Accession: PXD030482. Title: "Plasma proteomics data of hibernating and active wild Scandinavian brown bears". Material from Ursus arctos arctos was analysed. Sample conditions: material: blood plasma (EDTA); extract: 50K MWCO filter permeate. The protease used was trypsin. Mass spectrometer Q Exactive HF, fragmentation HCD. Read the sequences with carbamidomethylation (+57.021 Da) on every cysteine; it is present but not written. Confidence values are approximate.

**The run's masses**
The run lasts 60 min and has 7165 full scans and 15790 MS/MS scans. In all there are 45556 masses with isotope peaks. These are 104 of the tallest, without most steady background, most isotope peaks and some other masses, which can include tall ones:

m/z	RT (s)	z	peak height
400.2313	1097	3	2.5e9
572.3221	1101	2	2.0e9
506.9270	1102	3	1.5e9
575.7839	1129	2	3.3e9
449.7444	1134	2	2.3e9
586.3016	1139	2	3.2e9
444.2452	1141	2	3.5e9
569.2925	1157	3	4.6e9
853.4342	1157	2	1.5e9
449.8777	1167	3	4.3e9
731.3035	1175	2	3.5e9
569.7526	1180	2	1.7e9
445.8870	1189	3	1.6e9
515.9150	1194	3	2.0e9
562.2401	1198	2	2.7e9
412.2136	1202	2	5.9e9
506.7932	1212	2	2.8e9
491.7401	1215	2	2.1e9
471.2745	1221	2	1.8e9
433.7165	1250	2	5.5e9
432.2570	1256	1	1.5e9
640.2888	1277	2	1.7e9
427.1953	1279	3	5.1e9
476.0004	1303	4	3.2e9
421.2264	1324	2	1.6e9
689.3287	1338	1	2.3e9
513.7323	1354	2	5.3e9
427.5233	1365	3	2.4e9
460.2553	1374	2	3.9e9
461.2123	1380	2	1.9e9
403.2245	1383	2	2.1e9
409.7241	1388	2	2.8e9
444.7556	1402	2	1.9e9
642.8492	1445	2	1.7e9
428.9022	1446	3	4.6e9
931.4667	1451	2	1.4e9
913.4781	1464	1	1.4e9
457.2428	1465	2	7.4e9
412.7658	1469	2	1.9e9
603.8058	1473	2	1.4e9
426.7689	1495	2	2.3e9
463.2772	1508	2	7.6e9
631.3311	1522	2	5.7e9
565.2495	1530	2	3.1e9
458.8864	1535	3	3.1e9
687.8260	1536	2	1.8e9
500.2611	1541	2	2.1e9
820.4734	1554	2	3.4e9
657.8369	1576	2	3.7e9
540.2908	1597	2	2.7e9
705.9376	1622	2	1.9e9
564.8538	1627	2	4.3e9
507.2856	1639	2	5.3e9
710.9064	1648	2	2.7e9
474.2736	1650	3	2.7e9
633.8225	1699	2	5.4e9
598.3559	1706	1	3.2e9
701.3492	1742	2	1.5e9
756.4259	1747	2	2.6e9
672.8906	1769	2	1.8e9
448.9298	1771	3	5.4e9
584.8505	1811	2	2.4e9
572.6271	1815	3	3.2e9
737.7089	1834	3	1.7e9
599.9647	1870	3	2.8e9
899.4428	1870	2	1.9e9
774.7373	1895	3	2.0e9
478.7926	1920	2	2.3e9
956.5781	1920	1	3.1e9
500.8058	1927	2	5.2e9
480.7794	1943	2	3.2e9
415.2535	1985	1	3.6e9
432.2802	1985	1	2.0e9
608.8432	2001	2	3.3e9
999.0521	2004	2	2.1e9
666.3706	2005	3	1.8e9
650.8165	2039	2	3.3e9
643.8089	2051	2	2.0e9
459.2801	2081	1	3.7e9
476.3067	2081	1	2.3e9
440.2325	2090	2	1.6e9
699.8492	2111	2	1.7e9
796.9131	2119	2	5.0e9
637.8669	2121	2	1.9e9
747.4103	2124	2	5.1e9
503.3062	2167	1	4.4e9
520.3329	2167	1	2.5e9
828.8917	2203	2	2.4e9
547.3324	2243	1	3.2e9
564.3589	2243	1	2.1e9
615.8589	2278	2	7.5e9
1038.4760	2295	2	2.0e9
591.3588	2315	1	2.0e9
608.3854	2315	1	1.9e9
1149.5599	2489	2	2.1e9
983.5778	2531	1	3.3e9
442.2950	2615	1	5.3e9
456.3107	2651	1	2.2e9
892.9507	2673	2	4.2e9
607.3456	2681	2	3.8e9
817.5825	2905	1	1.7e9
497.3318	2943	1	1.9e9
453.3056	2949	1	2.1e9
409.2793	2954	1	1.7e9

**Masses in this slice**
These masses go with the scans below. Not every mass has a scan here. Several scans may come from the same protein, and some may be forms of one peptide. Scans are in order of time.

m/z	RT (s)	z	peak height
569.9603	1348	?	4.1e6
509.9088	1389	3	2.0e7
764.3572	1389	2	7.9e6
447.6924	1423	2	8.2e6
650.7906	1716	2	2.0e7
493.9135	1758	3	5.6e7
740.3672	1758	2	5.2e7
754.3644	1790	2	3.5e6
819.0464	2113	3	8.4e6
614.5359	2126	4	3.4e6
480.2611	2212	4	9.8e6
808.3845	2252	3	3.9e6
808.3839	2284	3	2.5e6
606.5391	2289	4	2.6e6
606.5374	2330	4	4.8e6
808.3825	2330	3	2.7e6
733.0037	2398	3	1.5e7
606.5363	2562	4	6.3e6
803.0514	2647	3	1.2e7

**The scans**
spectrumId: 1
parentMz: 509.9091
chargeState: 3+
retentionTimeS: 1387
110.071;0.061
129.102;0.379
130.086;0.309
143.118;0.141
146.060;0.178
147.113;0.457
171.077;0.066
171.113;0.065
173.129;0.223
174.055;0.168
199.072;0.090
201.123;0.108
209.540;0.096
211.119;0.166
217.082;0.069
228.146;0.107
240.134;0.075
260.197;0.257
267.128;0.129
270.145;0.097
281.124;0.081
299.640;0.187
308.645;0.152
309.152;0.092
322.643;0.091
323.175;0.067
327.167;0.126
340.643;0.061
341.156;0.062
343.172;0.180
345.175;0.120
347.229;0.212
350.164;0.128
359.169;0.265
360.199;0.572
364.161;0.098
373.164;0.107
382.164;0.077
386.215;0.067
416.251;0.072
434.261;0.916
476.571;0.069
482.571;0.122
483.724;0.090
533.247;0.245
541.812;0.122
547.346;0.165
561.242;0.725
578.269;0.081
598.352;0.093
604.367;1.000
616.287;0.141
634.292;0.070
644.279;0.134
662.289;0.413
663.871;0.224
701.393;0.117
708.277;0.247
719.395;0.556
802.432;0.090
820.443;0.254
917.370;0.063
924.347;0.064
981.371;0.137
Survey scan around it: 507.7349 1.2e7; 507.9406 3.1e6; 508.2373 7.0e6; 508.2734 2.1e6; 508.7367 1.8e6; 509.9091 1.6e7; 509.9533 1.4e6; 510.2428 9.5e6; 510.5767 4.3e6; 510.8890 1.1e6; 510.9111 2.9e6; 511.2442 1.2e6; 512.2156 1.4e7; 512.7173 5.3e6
Assigned peaks: y1 (147.11), y2 (260.20), y3 (347.23), y4 (434.26), y5 (547.35), y6 (604.37), y7 (719.40), y7²⁺ (360.20), y8 (820.44), b2 (228.15), b3 (343.17), b4 (561.24), b4²⁺ (281.12), b5 (708.28), b7 (924.35), b8 (981.37), y1-H2O (129.10), y1-NH3 (130.09), y4-H2O (416.25), y8-H2O (802.43), b2-NH3 (211.12), b5-CH4SO (644.28), b8-CH4SO (917.37), a4 (533.25), int. GI-CO (143.12), int. GI (171.11), int. IS-CO (173.13), int. TD-H2O (199.07), int. IS (201.12), int. TD (217.08), int. GISS (345.18)
Call: ARDW(diox)M(ox)TDGISSLK [90%]

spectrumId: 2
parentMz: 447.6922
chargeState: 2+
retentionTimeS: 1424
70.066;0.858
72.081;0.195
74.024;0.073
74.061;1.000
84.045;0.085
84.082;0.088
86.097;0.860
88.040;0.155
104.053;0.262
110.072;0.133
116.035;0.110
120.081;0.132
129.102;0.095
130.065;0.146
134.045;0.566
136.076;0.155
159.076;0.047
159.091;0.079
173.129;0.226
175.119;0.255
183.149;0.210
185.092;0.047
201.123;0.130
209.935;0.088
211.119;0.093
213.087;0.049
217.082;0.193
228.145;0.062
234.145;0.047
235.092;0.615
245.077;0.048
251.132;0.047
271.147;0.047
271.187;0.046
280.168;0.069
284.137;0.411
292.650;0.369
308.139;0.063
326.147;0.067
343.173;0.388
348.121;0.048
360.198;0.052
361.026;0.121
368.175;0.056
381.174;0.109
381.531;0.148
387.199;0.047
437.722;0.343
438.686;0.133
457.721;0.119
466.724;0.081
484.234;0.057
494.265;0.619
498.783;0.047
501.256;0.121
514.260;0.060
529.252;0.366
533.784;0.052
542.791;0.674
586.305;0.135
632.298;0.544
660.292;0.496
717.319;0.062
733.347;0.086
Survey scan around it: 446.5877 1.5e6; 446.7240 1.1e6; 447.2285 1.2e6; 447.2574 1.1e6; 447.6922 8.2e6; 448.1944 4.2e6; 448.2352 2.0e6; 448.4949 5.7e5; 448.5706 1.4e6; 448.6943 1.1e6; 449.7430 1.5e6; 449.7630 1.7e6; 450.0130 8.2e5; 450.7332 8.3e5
Assigned peaks: y1 (134.05), y2 (235.09), b2 (228.15), b3 (343.17), b4 (529.25), b5 (660.29), b6²⁺ (381.17), y1-H2O (116.04), y2-H2O (217.08), y3-H2O (348.12), b2-NH3 (211.12), b3-NH3 (326.15), a4 (501.26), a5 (632.30), p-H2O²⁺ (438.69), imm T (74.06), imm D (88.04), imm M (104.05), imm W (159.09)
Call: ARDWMTD [95%]

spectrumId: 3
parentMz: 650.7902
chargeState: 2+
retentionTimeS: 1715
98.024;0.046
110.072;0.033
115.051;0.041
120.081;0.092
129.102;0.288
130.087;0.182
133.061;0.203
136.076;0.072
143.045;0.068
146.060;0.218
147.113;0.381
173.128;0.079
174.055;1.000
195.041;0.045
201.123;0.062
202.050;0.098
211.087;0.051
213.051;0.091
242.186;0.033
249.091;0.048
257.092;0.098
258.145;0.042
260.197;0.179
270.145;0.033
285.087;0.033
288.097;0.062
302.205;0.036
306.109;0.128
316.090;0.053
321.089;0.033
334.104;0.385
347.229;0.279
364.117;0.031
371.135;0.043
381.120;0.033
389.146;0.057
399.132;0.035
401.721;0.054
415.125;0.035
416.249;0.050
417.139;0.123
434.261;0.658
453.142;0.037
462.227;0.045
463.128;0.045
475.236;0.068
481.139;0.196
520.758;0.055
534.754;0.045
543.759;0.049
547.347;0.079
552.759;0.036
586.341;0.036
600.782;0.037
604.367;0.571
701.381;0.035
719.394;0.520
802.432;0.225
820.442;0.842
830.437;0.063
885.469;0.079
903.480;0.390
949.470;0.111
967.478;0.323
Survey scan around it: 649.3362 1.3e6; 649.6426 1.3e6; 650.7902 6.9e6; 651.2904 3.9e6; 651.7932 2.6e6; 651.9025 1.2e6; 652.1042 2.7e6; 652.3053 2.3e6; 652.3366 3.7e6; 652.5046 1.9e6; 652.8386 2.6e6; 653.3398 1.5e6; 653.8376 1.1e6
Relative to scan 1, the neutral mass is about 227.14 Da lighter. Recurring here: scan 1's y1, y2, y3, y4, y5, y6, y7 and y8. Moved by the same mass: that scan's b4 to 334.10 (b2 here), b5 to 481.14 (b3 here).
Assigned peaks: y1 (147.11), y2 (260.20), y3 (347.23), y4 (434.26), y5 (547.35), y6 (604.37), y7 (719.39), y8 (820.44), y9 (967.48), b2 (334.10), b3 (481.14), y1-H2O (129.10), y1-NH3 (130.09), y2-H2O (242.19), y4-H2O (416.25), y7-H2O (701.38), y8-H2O (802.43), y8-H2O²⁺ (401.72), y9-CH4SO (903.48), y9-H2O (949.47), y9-H2O²⁺ (475.24), b2-H2O (316.09), b3-CH4SO (417.14), b3-H2O (463.13), a2 (306.11), a3 (453.14), int. IS-CO (173.13), int. IS (201.12), int. M(ox)T (249.09), int. GIS (258.15), int. M(ox)TD (364.12)
Call: DW(diox)M(ox)TDGISSLK [90%]

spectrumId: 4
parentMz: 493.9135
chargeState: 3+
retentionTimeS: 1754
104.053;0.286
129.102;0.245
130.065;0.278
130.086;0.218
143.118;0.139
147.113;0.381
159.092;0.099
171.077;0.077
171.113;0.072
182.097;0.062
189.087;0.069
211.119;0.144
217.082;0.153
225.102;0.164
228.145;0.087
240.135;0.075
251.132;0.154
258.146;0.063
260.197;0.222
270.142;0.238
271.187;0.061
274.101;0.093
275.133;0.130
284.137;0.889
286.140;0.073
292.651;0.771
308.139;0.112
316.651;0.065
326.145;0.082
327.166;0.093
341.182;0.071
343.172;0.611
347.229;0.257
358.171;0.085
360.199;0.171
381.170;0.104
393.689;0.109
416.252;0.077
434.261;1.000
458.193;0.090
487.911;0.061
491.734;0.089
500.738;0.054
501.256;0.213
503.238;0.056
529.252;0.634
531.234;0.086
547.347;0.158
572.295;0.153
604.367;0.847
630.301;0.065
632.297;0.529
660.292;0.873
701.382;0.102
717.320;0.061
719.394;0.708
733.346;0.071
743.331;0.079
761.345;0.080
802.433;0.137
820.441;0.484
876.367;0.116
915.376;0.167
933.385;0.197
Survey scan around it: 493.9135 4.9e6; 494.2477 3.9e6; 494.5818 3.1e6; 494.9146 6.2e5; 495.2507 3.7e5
Relative to scan 2, the neutral mass is about 585.35 Da heavier. Shared peaks include that scan's b2, b3, b4, b5 and b6²⁺. Moved by the same mass: scan 2's y1 to 719.39 (y7 here), y2 to 820.44 (y8 here).
Assigned peaks: y1 (147.11), y2 (260.20), y3 (347.23), y4 (434.26), y5 (547.35), y6 (604.37), y7 (719.39), y7²⁺ (360.20), y8 (820.44), b2 (228.15), b3 (343.17), b4 (529.25), b5 (660.29), b6 (761.35), b6²⁺ (381.17), b7 (876.37), b8 (933.39), y1-H2O (129.10), y1-NH3 (130.09), y4-H2O (416.25), y7-H2O (701.38), y8-H2O (802.43), b2-NH3 (211.12), b3-NH3 (326.15), b6-H2O (743.33), b8-H2O (915.38), b8-H2O²⁺ (458.19), a4 (501.26), a5 (632.30), a6 (733.35), p-H2O³⁺ (487.91), int. GI-CO (143.12), int. GI (171.11), int. TD-CO (189.09), int. TD (217.08), int. GIS-H2O (240.14), int. GIS (258.15), int. TDG (274.10), int. DGI (286.14), imm M (104.05), imm W (159.09)
Call: ARDWMTDGISSLK [99%]

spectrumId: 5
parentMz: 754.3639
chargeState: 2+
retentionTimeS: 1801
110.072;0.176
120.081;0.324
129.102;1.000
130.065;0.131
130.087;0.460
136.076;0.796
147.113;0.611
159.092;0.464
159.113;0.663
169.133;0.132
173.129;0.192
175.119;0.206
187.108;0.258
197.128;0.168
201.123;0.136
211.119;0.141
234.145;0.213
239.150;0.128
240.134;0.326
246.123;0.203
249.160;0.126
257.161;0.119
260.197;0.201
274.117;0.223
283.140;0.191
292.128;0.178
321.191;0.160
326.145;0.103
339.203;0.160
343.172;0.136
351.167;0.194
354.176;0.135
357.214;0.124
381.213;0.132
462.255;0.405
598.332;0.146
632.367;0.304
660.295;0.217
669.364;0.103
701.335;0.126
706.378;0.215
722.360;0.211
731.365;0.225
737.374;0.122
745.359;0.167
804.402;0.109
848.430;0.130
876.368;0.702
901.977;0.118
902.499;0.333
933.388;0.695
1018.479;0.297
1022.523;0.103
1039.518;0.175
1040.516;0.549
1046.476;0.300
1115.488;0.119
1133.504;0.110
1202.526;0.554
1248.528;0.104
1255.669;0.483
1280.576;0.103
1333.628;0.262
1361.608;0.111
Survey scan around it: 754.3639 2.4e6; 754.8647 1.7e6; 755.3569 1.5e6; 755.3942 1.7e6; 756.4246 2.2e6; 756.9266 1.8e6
Relative to scan 4, the neutral mass is about 27.99 Da heavier. The peaks in common include that scan's b3, b5, b7, b8, y1 and y2. Moved by the same mass: scan 4's y4 to 462.26, y6 to 632.37, y8 to 848.43.
Assigned peaks: y1 (147.11), y2 (260.20), y4 (462.26), y6 (632.37), y8 (848.43), y11 (1280.58), b3 (343.17), b5 (660.30), b7 (876.37), b8 (933.39), b9 (1046.48), b10 (1133.50), b11 (1248.53), b12 (1361.61), y1-H2O (129.10), y1-NH3 (130.09), y3-H2O (357.21), b2-NH3 (211.12), b3-NH3 (326.15), b10-H2O (1115.49), a9 (1018.48), a12 (1333.63), p-H2O²⁺ (745.36), imm W (159.09)
Call: ARDWMTDGISS(fo)LK [90%]

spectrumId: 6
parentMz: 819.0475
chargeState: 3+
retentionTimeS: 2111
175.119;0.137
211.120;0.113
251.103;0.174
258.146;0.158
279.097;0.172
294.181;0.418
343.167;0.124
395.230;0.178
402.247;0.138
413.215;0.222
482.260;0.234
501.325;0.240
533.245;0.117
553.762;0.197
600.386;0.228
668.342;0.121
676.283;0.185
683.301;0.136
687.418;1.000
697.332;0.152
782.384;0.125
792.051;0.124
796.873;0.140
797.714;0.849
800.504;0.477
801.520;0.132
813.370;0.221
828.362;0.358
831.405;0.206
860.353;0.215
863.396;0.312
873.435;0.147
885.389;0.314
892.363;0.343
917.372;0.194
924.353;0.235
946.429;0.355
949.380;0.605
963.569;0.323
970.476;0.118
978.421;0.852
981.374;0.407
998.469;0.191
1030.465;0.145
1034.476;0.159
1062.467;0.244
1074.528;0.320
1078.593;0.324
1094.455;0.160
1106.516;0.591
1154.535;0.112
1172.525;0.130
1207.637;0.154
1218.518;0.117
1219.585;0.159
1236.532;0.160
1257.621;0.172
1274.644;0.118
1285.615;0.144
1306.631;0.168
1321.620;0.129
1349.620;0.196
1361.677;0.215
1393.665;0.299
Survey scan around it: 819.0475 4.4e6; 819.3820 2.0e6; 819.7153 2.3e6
Assigned peaks: y2 (294.18), y3 (395.23), y4 (482.26), y6 (863.40), y7 (978.42), y8 (1106.52), y8²⁺ (553.76), y10 (1306.63), y11 (1393.67), y11²⁺ (697.33), y13²⁺ (782.38), b5 (676.28), b7 (892.36), b8 (949.38), b9 (1062.47), b11 (1236.53), b12 (1349.62), b14²⁺ (796.87), y5-NH3 (683.30), b2-NH3 (211.12), b7-CH4SO (828.36), b8-CH4SO (885.39), b9-CH4SO (998.47), b11-H2O (1218.52), b12-CH4SO (1285.62), a9 (1034.48), a12 (1321.62), p-CH4SO³⁺ (797.71), p-NH3³⁺ (813.37), int. DY-CO (251.10), int. GIS (258.15), int. DY (279.10)
Call: ARDWM(ox)TDGISSLKDYW(diox)STFK [60%]; or ARDW(ox)MTDGISSLKDYW(diox)STFK [10%]
The peaks do not settle the modification site.

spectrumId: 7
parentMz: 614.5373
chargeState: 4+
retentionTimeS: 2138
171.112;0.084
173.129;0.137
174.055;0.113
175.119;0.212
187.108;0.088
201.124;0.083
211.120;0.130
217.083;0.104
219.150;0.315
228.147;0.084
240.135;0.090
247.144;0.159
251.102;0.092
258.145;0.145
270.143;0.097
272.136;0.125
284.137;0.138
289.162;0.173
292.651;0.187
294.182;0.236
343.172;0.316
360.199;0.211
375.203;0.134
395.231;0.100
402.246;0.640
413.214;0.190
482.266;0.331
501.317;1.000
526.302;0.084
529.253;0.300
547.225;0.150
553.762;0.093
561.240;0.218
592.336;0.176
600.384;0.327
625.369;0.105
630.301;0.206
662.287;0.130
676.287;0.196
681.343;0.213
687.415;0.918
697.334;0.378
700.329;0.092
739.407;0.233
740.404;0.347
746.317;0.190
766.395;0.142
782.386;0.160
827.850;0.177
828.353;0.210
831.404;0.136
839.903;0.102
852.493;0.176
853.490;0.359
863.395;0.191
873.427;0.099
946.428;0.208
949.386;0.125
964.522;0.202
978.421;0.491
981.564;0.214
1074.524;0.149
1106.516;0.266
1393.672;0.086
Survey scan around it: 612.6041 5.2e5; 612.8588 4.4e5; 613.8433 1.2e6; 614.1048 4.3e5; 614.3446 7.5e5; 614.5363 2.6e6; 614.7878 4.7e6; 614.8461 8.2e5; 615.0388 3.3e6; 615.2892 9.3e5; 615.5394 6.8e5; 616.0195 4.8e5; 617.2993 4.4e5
Against scan 4, the neutral mass is about 975.40 Da heavier. Recurring here: that scan's b2, b3 and b4.
Assigned peaks: y2 (294.18), y3 (395.23), y4 (482.27), y5 (700.33), y6 (863.40), y7 (978.42), y8 (1106.52), y8²⁺ (553.76), y11 (1393.67), y11²⁺ (697.33), y13²⁺ (782.39), y14²⁺ (839.90), b2 (228.15), b3 (343.17), b4 (529.25), b5 (676.29), b8 (949.39), b2-NH3 (211.12), int. GIS-H2O (240.14), int. GIS (258.15)
Call: ARDWM(ox)TDGISSLKDYW(diox)STFK [90%]

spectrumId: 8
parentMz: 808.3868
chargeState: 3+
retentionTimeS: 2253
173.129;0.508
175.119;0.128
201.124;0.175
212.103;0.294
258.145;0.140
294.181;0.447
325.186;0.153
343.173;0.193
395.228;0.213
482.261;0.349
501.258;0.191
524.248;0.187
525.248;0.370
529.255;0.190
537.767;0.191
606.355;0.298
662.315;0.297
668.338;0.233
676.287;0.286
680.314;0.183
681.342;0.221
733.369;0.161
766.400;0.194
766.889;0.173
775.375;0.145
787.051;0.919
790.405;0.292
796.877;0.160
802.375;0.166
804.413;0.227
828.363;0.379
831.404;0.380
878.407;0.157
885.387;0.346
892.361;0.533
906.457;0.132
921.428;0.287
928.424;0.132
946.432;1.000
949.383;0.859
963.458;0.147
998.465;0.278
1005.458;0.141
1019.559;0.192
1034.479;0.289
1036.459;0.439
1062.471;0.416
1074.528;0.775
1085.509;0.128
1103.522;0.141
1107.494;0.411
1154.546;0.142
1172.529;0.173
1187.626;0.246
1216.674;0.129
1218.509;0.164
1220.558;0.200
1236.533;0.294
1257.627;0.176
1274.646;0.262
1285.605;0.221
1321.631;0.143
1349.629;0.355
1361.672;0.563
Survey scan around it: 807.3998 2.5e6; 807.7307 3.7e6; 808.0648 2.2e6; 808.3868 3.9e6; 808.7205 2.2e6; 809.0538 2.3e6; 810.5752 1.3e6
Relative to scan 7, the neutral mass is about 31.98 Da lighter. Shared peaks include that scan's b3, b4, b5, b8, y2, y3 and y4. Shifted by that mass, divided by the ion's charge: scan 7's y5 to 668.34, y6 to 831.40, y7 to 946.43, y8 to 1074.53, y8²⁺ to 537.77.
Assigned peaks: y2 (294.18), y3 (395.23), y4 (482.26), y5 (668.34), y6 (831.40), y7 (946.43), y8 (1074.53), y8²⁺ (537.77), y9 (1187.63), y10 (1274.65), y11 (1361.67), y11²⁺ (681.34), y13²⁺ (766.40), b3 (343.17), b4 (529.26), b5 (676.29), b7 (892.36), b8 (949.38), b9 (1062.47), b11 (1236.53), b12 (1349.63), b14²⁺ (796.88), b15²⁺ (878.41), y7-H2O (928.42), y10-NH3 (1257.63), b7-CH4SO (828.36), b8-CH4SO (885.39), b9-CH4SO (998.47), b10-CH4SO (1085.51), b11-CH4SO (1172.53), b11-H2O (1218.51), a4 (501.26), a9 (1034.48), a12 (1321.63), p-CH4SO³⁺ (787.05), p-H2O³⁺ (802.38), int. IS-CO (173.13), int. IS (201.12), int. GIS (258.15)
Call: ARDWM(ox)TDGISSLKDYWSTFK [99%]

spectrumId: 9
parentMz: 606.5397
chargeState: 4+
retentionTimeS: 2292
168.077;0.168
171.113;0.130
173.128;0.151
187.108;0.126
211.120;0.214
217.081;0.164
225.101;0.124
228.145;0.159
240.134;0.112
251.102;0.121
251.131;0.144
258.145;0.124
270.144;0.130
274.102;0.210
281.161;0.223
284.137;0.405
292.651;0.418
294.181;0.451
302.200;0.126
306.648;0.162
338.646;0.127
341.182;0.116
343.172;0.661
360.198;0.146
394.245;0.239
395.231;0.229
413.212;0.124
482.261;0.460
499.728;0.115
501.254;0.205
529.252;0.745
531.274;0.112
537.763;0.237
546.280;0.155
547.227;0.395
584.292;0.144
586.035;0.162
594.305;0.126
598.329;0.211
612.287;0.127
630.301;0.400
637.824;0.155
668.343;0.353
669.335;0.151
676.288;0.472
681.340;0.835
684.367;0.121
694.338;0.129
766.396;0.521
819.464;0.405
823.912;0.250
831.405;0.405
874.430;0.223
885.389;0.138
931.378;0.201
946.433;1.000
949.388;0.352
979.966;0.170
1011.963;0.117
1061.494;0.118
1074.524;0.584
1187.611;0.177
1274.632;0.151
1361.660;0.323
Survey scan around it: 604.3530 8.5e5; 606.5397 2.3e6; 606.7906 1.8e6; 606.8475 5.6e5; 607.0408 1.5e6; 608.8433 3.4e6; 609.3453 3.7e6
The same neutral mass as scan 8, at another charge. Shared peaks include scan 8's y7, y8, y8²⁺, y9, y10, y11, y11²⁺ and y13²⁺.
Assigned peaks: y2 (294.18), y3 (395.23), y4 (482.26), y5 (668.34), y6 (831.41), y7 (946.43), y8 (1074.52), y8²⁺ (537.76), y9 (1187.61), y9²⁺ (594.31), y10 (1274.63), y10²⁺ (637.82), y11 (1361.66), y11²⁺ (681.34), y13²⁺ (766.40), y14²⁺ (823.91), y15²⁺ (874.43), y17³⁺ (694.34), b2 (228.15), b3 (343.17), b4 (529.25), b5 (676.29), b5²⁺ (338.65), b8 (949.39), b2-NH3 (211.12), b5-CH4SO (612.29), b8-CH4SO (885.39), b8-H2O (931.38), a4 (501.25), int. GI (171.11), int. TD (217.08), int. GIS-H2O (240.13), int. GIS (258.15), int. TDG (274.10)
Call: ARDWM(ox)TDGISSLKDYWSTFK [99%]

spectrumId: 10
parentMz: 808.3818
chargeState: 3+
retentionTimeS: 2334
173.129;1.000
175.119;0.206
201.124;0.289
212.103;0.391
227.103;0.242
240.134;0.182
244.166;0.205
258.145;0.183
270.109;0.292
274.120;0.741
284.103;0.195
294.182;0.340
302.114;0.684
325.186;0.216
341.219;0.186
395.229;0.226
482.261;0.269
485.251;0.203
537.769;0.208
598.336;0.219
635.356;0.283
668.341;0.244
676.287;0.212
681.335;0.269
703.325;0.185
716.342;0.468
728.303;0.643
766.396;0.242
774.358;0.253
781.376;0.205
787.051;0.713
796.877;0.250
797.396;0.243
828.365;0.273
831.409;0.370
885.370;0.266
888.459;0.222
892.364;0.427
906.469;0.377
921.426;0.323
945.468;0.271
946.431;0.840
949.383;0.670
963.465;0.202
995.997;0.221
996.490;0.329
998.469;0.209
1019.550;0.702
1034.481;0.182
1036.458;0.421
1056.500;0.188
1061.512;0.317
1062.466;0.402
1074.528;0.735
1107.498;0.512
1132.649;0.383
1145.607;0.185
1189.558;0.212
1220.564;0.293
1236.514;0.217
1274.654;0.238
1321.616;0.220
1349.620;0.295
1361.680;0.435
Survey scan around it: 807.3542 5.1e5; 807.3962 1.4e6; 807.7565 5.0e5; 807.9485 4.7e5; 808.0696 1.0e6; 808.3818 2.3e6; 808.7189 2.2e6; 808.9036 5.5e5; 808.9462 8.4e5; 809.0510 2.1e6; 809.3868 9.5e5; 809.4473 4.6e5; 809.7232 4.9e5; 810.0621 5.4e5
Same neutral mass as scan 9, in a different charge state. Recurring here: scan 9's y6, y7, y8, y8²⁺, y10, y11, y11²⁺ and y13²⁺.
Assigned peaks: y2 (294.18), y3 (395.23), y4 (482.26), y5 (668.34), y6 (831.41), y7 (946.43), y8 (1074.53), y8²⁺ (537.77), y10 (1274.65), y11 (1361.68), y11²⁺ (681.34), y13²⁺ (766.40), b5 (676.29), b7 (892.36), b8 (949.38), b9 (1062.47), b12 (1349.62), b14²⁺ (796.88), b7-CH4SO (828.37), b9-CH4SO (998.47), a9 (1034.48), a12 (1321.62), p-CH4SO³⁺ (787.05), int. GIS-H2O (240.13), int. GIS (258.15)
Call: ARDWM(ox)TDGISSLKDYWSTFK [98%]

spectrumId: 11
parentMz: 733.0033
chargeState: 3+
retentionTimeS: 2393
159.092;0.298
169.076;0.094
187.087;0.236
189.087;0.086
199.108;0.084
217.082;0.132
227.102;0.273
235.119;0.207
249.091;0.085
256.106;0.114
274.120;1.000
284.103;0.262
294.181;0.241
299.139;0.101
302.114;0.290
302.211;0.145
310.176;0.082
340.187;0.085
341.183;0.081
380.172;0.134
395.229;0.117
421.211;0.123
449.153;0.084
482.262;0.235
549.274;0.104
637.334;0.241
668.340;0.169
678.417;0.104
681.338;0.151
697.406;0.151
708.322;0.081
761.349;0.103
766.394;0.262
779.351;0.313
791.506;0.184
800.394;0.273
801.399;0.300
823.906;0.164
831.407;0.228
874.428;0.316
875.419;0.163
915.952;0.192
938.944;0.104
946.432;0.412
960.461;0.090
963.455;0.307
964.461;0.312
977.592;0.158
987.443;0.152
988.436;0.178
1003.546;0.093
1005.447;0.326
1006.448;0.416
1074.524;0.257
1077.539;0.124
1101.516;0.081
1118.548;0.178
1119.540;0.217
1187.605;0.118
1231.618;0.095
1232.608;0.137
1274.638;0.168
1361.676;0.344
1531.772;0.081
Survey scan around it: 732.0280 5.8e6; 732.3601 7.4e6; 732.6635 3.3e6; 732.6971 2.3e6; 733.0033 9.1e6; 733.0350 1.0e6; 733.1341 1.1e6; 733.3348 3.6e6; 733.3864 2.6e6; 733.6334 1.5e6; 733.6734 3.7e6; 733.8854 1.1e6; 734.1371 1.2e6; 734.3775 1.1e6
Assigned peaks: y2 (294.18), y3 (395.23), y4 (482.26), y5 (668.34), y6 (831.41), y7 (946.43), y8 (1074.52), y9 (1187.61), y10 (1274.64), y11 (1361.68), y11²⁺ (681.34), y13 (1531.77), y13²⁺ (766.39), y14²⁺ (823.91), y15²⁺ (874.43), b2 (302.11), b3 (449.15), y16-H2O²⁺ (938.94), b2-H2O (284.10), a2 (274.12), int. ST (189.09), int. TD (217.08), int. M(ox)T (249.09), imm W (159.09)
Call: DWM(ox)TDGISSLKDYWSTFK picked at isotope +1 [99%]

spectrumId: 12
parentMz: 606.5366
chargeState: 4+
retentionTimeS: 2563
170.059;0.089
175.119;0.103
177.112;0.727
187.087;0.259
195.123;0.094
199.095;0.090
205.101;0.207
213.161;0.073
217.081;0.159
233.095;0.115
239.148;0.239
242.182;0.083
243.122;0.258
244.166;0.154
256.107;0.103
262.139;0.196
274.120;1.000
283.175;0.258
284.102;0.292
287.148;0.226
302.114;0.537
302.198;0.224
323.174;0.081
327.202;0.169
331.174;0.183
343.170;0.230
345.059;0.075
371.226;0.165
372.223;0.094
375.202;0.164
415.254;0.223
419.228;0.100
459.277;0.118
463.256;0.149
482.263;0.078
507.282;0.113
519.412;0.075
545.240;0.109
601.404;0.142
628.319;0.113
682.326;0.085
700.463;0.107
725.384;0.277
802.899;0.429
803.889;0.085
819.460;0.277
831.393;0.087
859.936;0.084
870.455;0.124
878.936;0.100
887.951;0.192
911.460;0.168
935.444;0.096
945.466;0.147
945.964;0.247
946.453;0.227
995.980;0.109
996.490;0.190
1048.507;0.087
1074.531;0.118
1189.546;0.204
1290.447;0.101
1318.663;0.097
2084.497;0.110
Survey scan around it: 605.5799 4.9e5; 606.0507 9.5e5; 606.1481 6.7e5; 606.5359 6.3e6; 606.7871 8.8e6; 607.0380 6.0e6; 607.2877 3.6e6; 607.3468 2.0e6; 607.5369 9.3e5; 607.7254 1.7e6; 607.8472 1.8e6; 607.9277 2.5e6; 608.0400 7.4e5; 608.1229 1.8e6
Assigned peaks: y2 (262.14), y6 (725.38), y7 (911.46), y8 (1074.53), y9 (1189.55), y13²⁺ (802.90), y15²⁺ (887.95), y16²⁺ (945.47), y17²⁺ (995.98), b2 (302.11), y3-H2O (372.22), b2-H2O (284.10), a2 (274.12), y16²⁺ isotope (945.96), y17²⁺ isotope (996.49)
Call: DWMTDGISSLKDYWSTFKDK [99%]

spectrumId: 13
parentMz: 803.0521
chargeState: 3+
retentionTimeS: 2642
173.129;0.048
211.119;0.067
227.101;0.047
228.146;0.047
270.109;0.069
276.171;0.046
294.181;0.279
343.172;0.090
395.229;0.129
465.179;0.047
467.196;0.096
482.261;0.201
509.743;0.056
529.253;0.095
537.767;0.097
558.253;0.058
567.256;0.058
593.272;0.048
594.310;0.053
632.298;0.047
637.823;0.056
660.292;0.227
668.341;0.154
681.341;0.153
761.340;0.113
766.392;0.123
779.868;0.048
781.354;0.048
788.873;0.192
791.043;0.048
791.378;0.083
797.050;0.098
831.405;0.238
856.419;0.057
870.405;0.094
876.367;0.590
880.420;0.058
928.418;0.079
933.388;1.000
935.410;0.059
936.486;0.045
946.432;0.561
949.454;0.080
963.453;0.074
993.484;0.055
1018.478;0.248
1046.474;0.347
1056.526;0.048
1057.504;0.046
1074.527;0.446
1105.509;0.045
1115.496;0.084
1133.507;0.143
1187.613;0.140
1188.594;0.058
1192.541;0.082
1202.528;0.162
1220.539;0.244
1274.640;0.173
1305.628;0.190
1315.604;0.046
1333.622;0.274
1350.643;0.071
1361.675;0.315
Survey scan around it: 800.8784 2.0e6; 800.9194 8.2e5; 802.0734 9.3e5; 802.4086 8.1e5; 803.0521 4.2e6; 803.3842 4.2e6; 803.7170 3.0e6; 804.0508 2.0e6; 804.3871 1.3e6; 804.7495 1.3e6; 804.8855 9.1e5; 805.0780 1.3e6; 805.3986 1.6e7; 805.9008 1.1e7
Compared with scan 10, this peptide measures about 15.99 Da lighter. Recurring here: scan 10's y6, y7, y8, y8²⁺, y10, y11, y11²⁺ and y13²⁺. Moved by the same mass: that scan's b5 to 660.29, b7 to 876.37, b8 to 933.39, b9 to 1046.47, b12 to 1333.62.
Assigned peaks: y2 (294.18), y3 (395.23), y4 (482.26), y5 (668.34), y6 (831.41), y7 (946.43), y8 (1074.53), y8²⁺ (537.77), y9 (1187.61), y9²⁺ (594.31), y10 (1274.64), y10²⁺ (637.82), y11 (1361.68), y11²⁺ (681.34), y13²⁺ (766.39), b2 (228.15), b3 (343.17), b4 (529.25), b5 (660.29), b6 (761.34), b7 (876.37), b8 (933.39), b8²⁺ (467.20), b9 (1046.47), b10 (1133.51), b10²⁺ (567.26), b11 (1220.54), b12 (1333.62), b14²⁺ (788.87), b15²⁺ (870.41), b16²⁺ (963.45), y2-H2O (276.17), y7-H2O (928.42), b2-NH3 (211.12), b10-H2O (1115.50), b10-H2O²⁺ (558.25), b11-H2O (1202.53), b12-H2O (1315.60), b14-H2O²⁺ (779.87), a5 (632.30), a9 (1018.48), a10 (1105.51), a11 (1192.54), a12 (1305.63), p-H2O³⁺ (797.05), int. DYW (465.18), int. KDYW (593.27)
Call: ARDWMTDGISSLKDYWSTFK [99%]

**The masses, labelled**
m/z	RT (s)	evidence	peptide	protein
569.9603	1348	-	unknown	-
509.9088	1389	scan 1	ARDW(diox)M(ox)TDGISSLK	APOC3
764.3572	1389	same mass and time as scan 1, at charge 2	ARDW(diox)M(ox)TDGISSLK	APOC3
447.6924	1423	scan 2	ARDWMTD	APOC3
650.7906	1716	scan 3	DW(diox)M(ox)TDGISSLK	APOC3
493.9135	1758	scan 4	ARDWMTDGISSLK	APOC3
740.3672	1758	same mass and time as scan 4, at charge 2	ARDWMTDGISSLK	APOC3
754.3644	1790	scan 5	ARDWMTDGISS(fo)LK	APOC3
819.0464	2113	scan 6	ARDWM(ox)TDGISSLKDYW(diox)STFK (uncertain)	APOC3, if the peptide is right
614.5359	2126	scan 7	ARDWM(ox)TDGISSLKDYW(diox)STFK	APOC3
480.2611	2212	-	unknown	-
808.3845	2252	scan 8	ARDWM(ox)TDGISSLKDYWSTFK	APOC3
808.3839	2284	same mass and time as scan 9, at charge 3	ARDWM(ox)TDGISSLKDYWSTFK	APOC3
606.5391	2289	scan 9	ARDWM(ox)TDGISSLKDYWSTFK	APOC3
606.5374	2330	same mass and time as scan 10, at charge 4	ARDWM(ox)TDGISSLKDYWSTFK	APOC3
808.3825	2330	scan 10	ARDWM(ox)TDGISSLKDYWSTFK	APOC3
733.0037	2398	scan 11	DWM(ox)TDGISSLKDYWSTFK picked at isotope +1	APOC3
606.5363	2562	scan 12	DWMTDGISSLKDYWSTFKDK	APOC3
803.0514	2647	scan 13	ARDWMTDGISSLKDYWSTFK	APOC3

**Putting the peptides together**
- Scans 1, 2, 3, 4, 5, 7, 8, 9, 10, 11, 12 and 13: 6 peptides of Apolipoprotein C-III (APOC3, A0A452S109, Ursus americanus). These scans cover residues 59-80 of its 100 residues. Scan 6 may belong here too.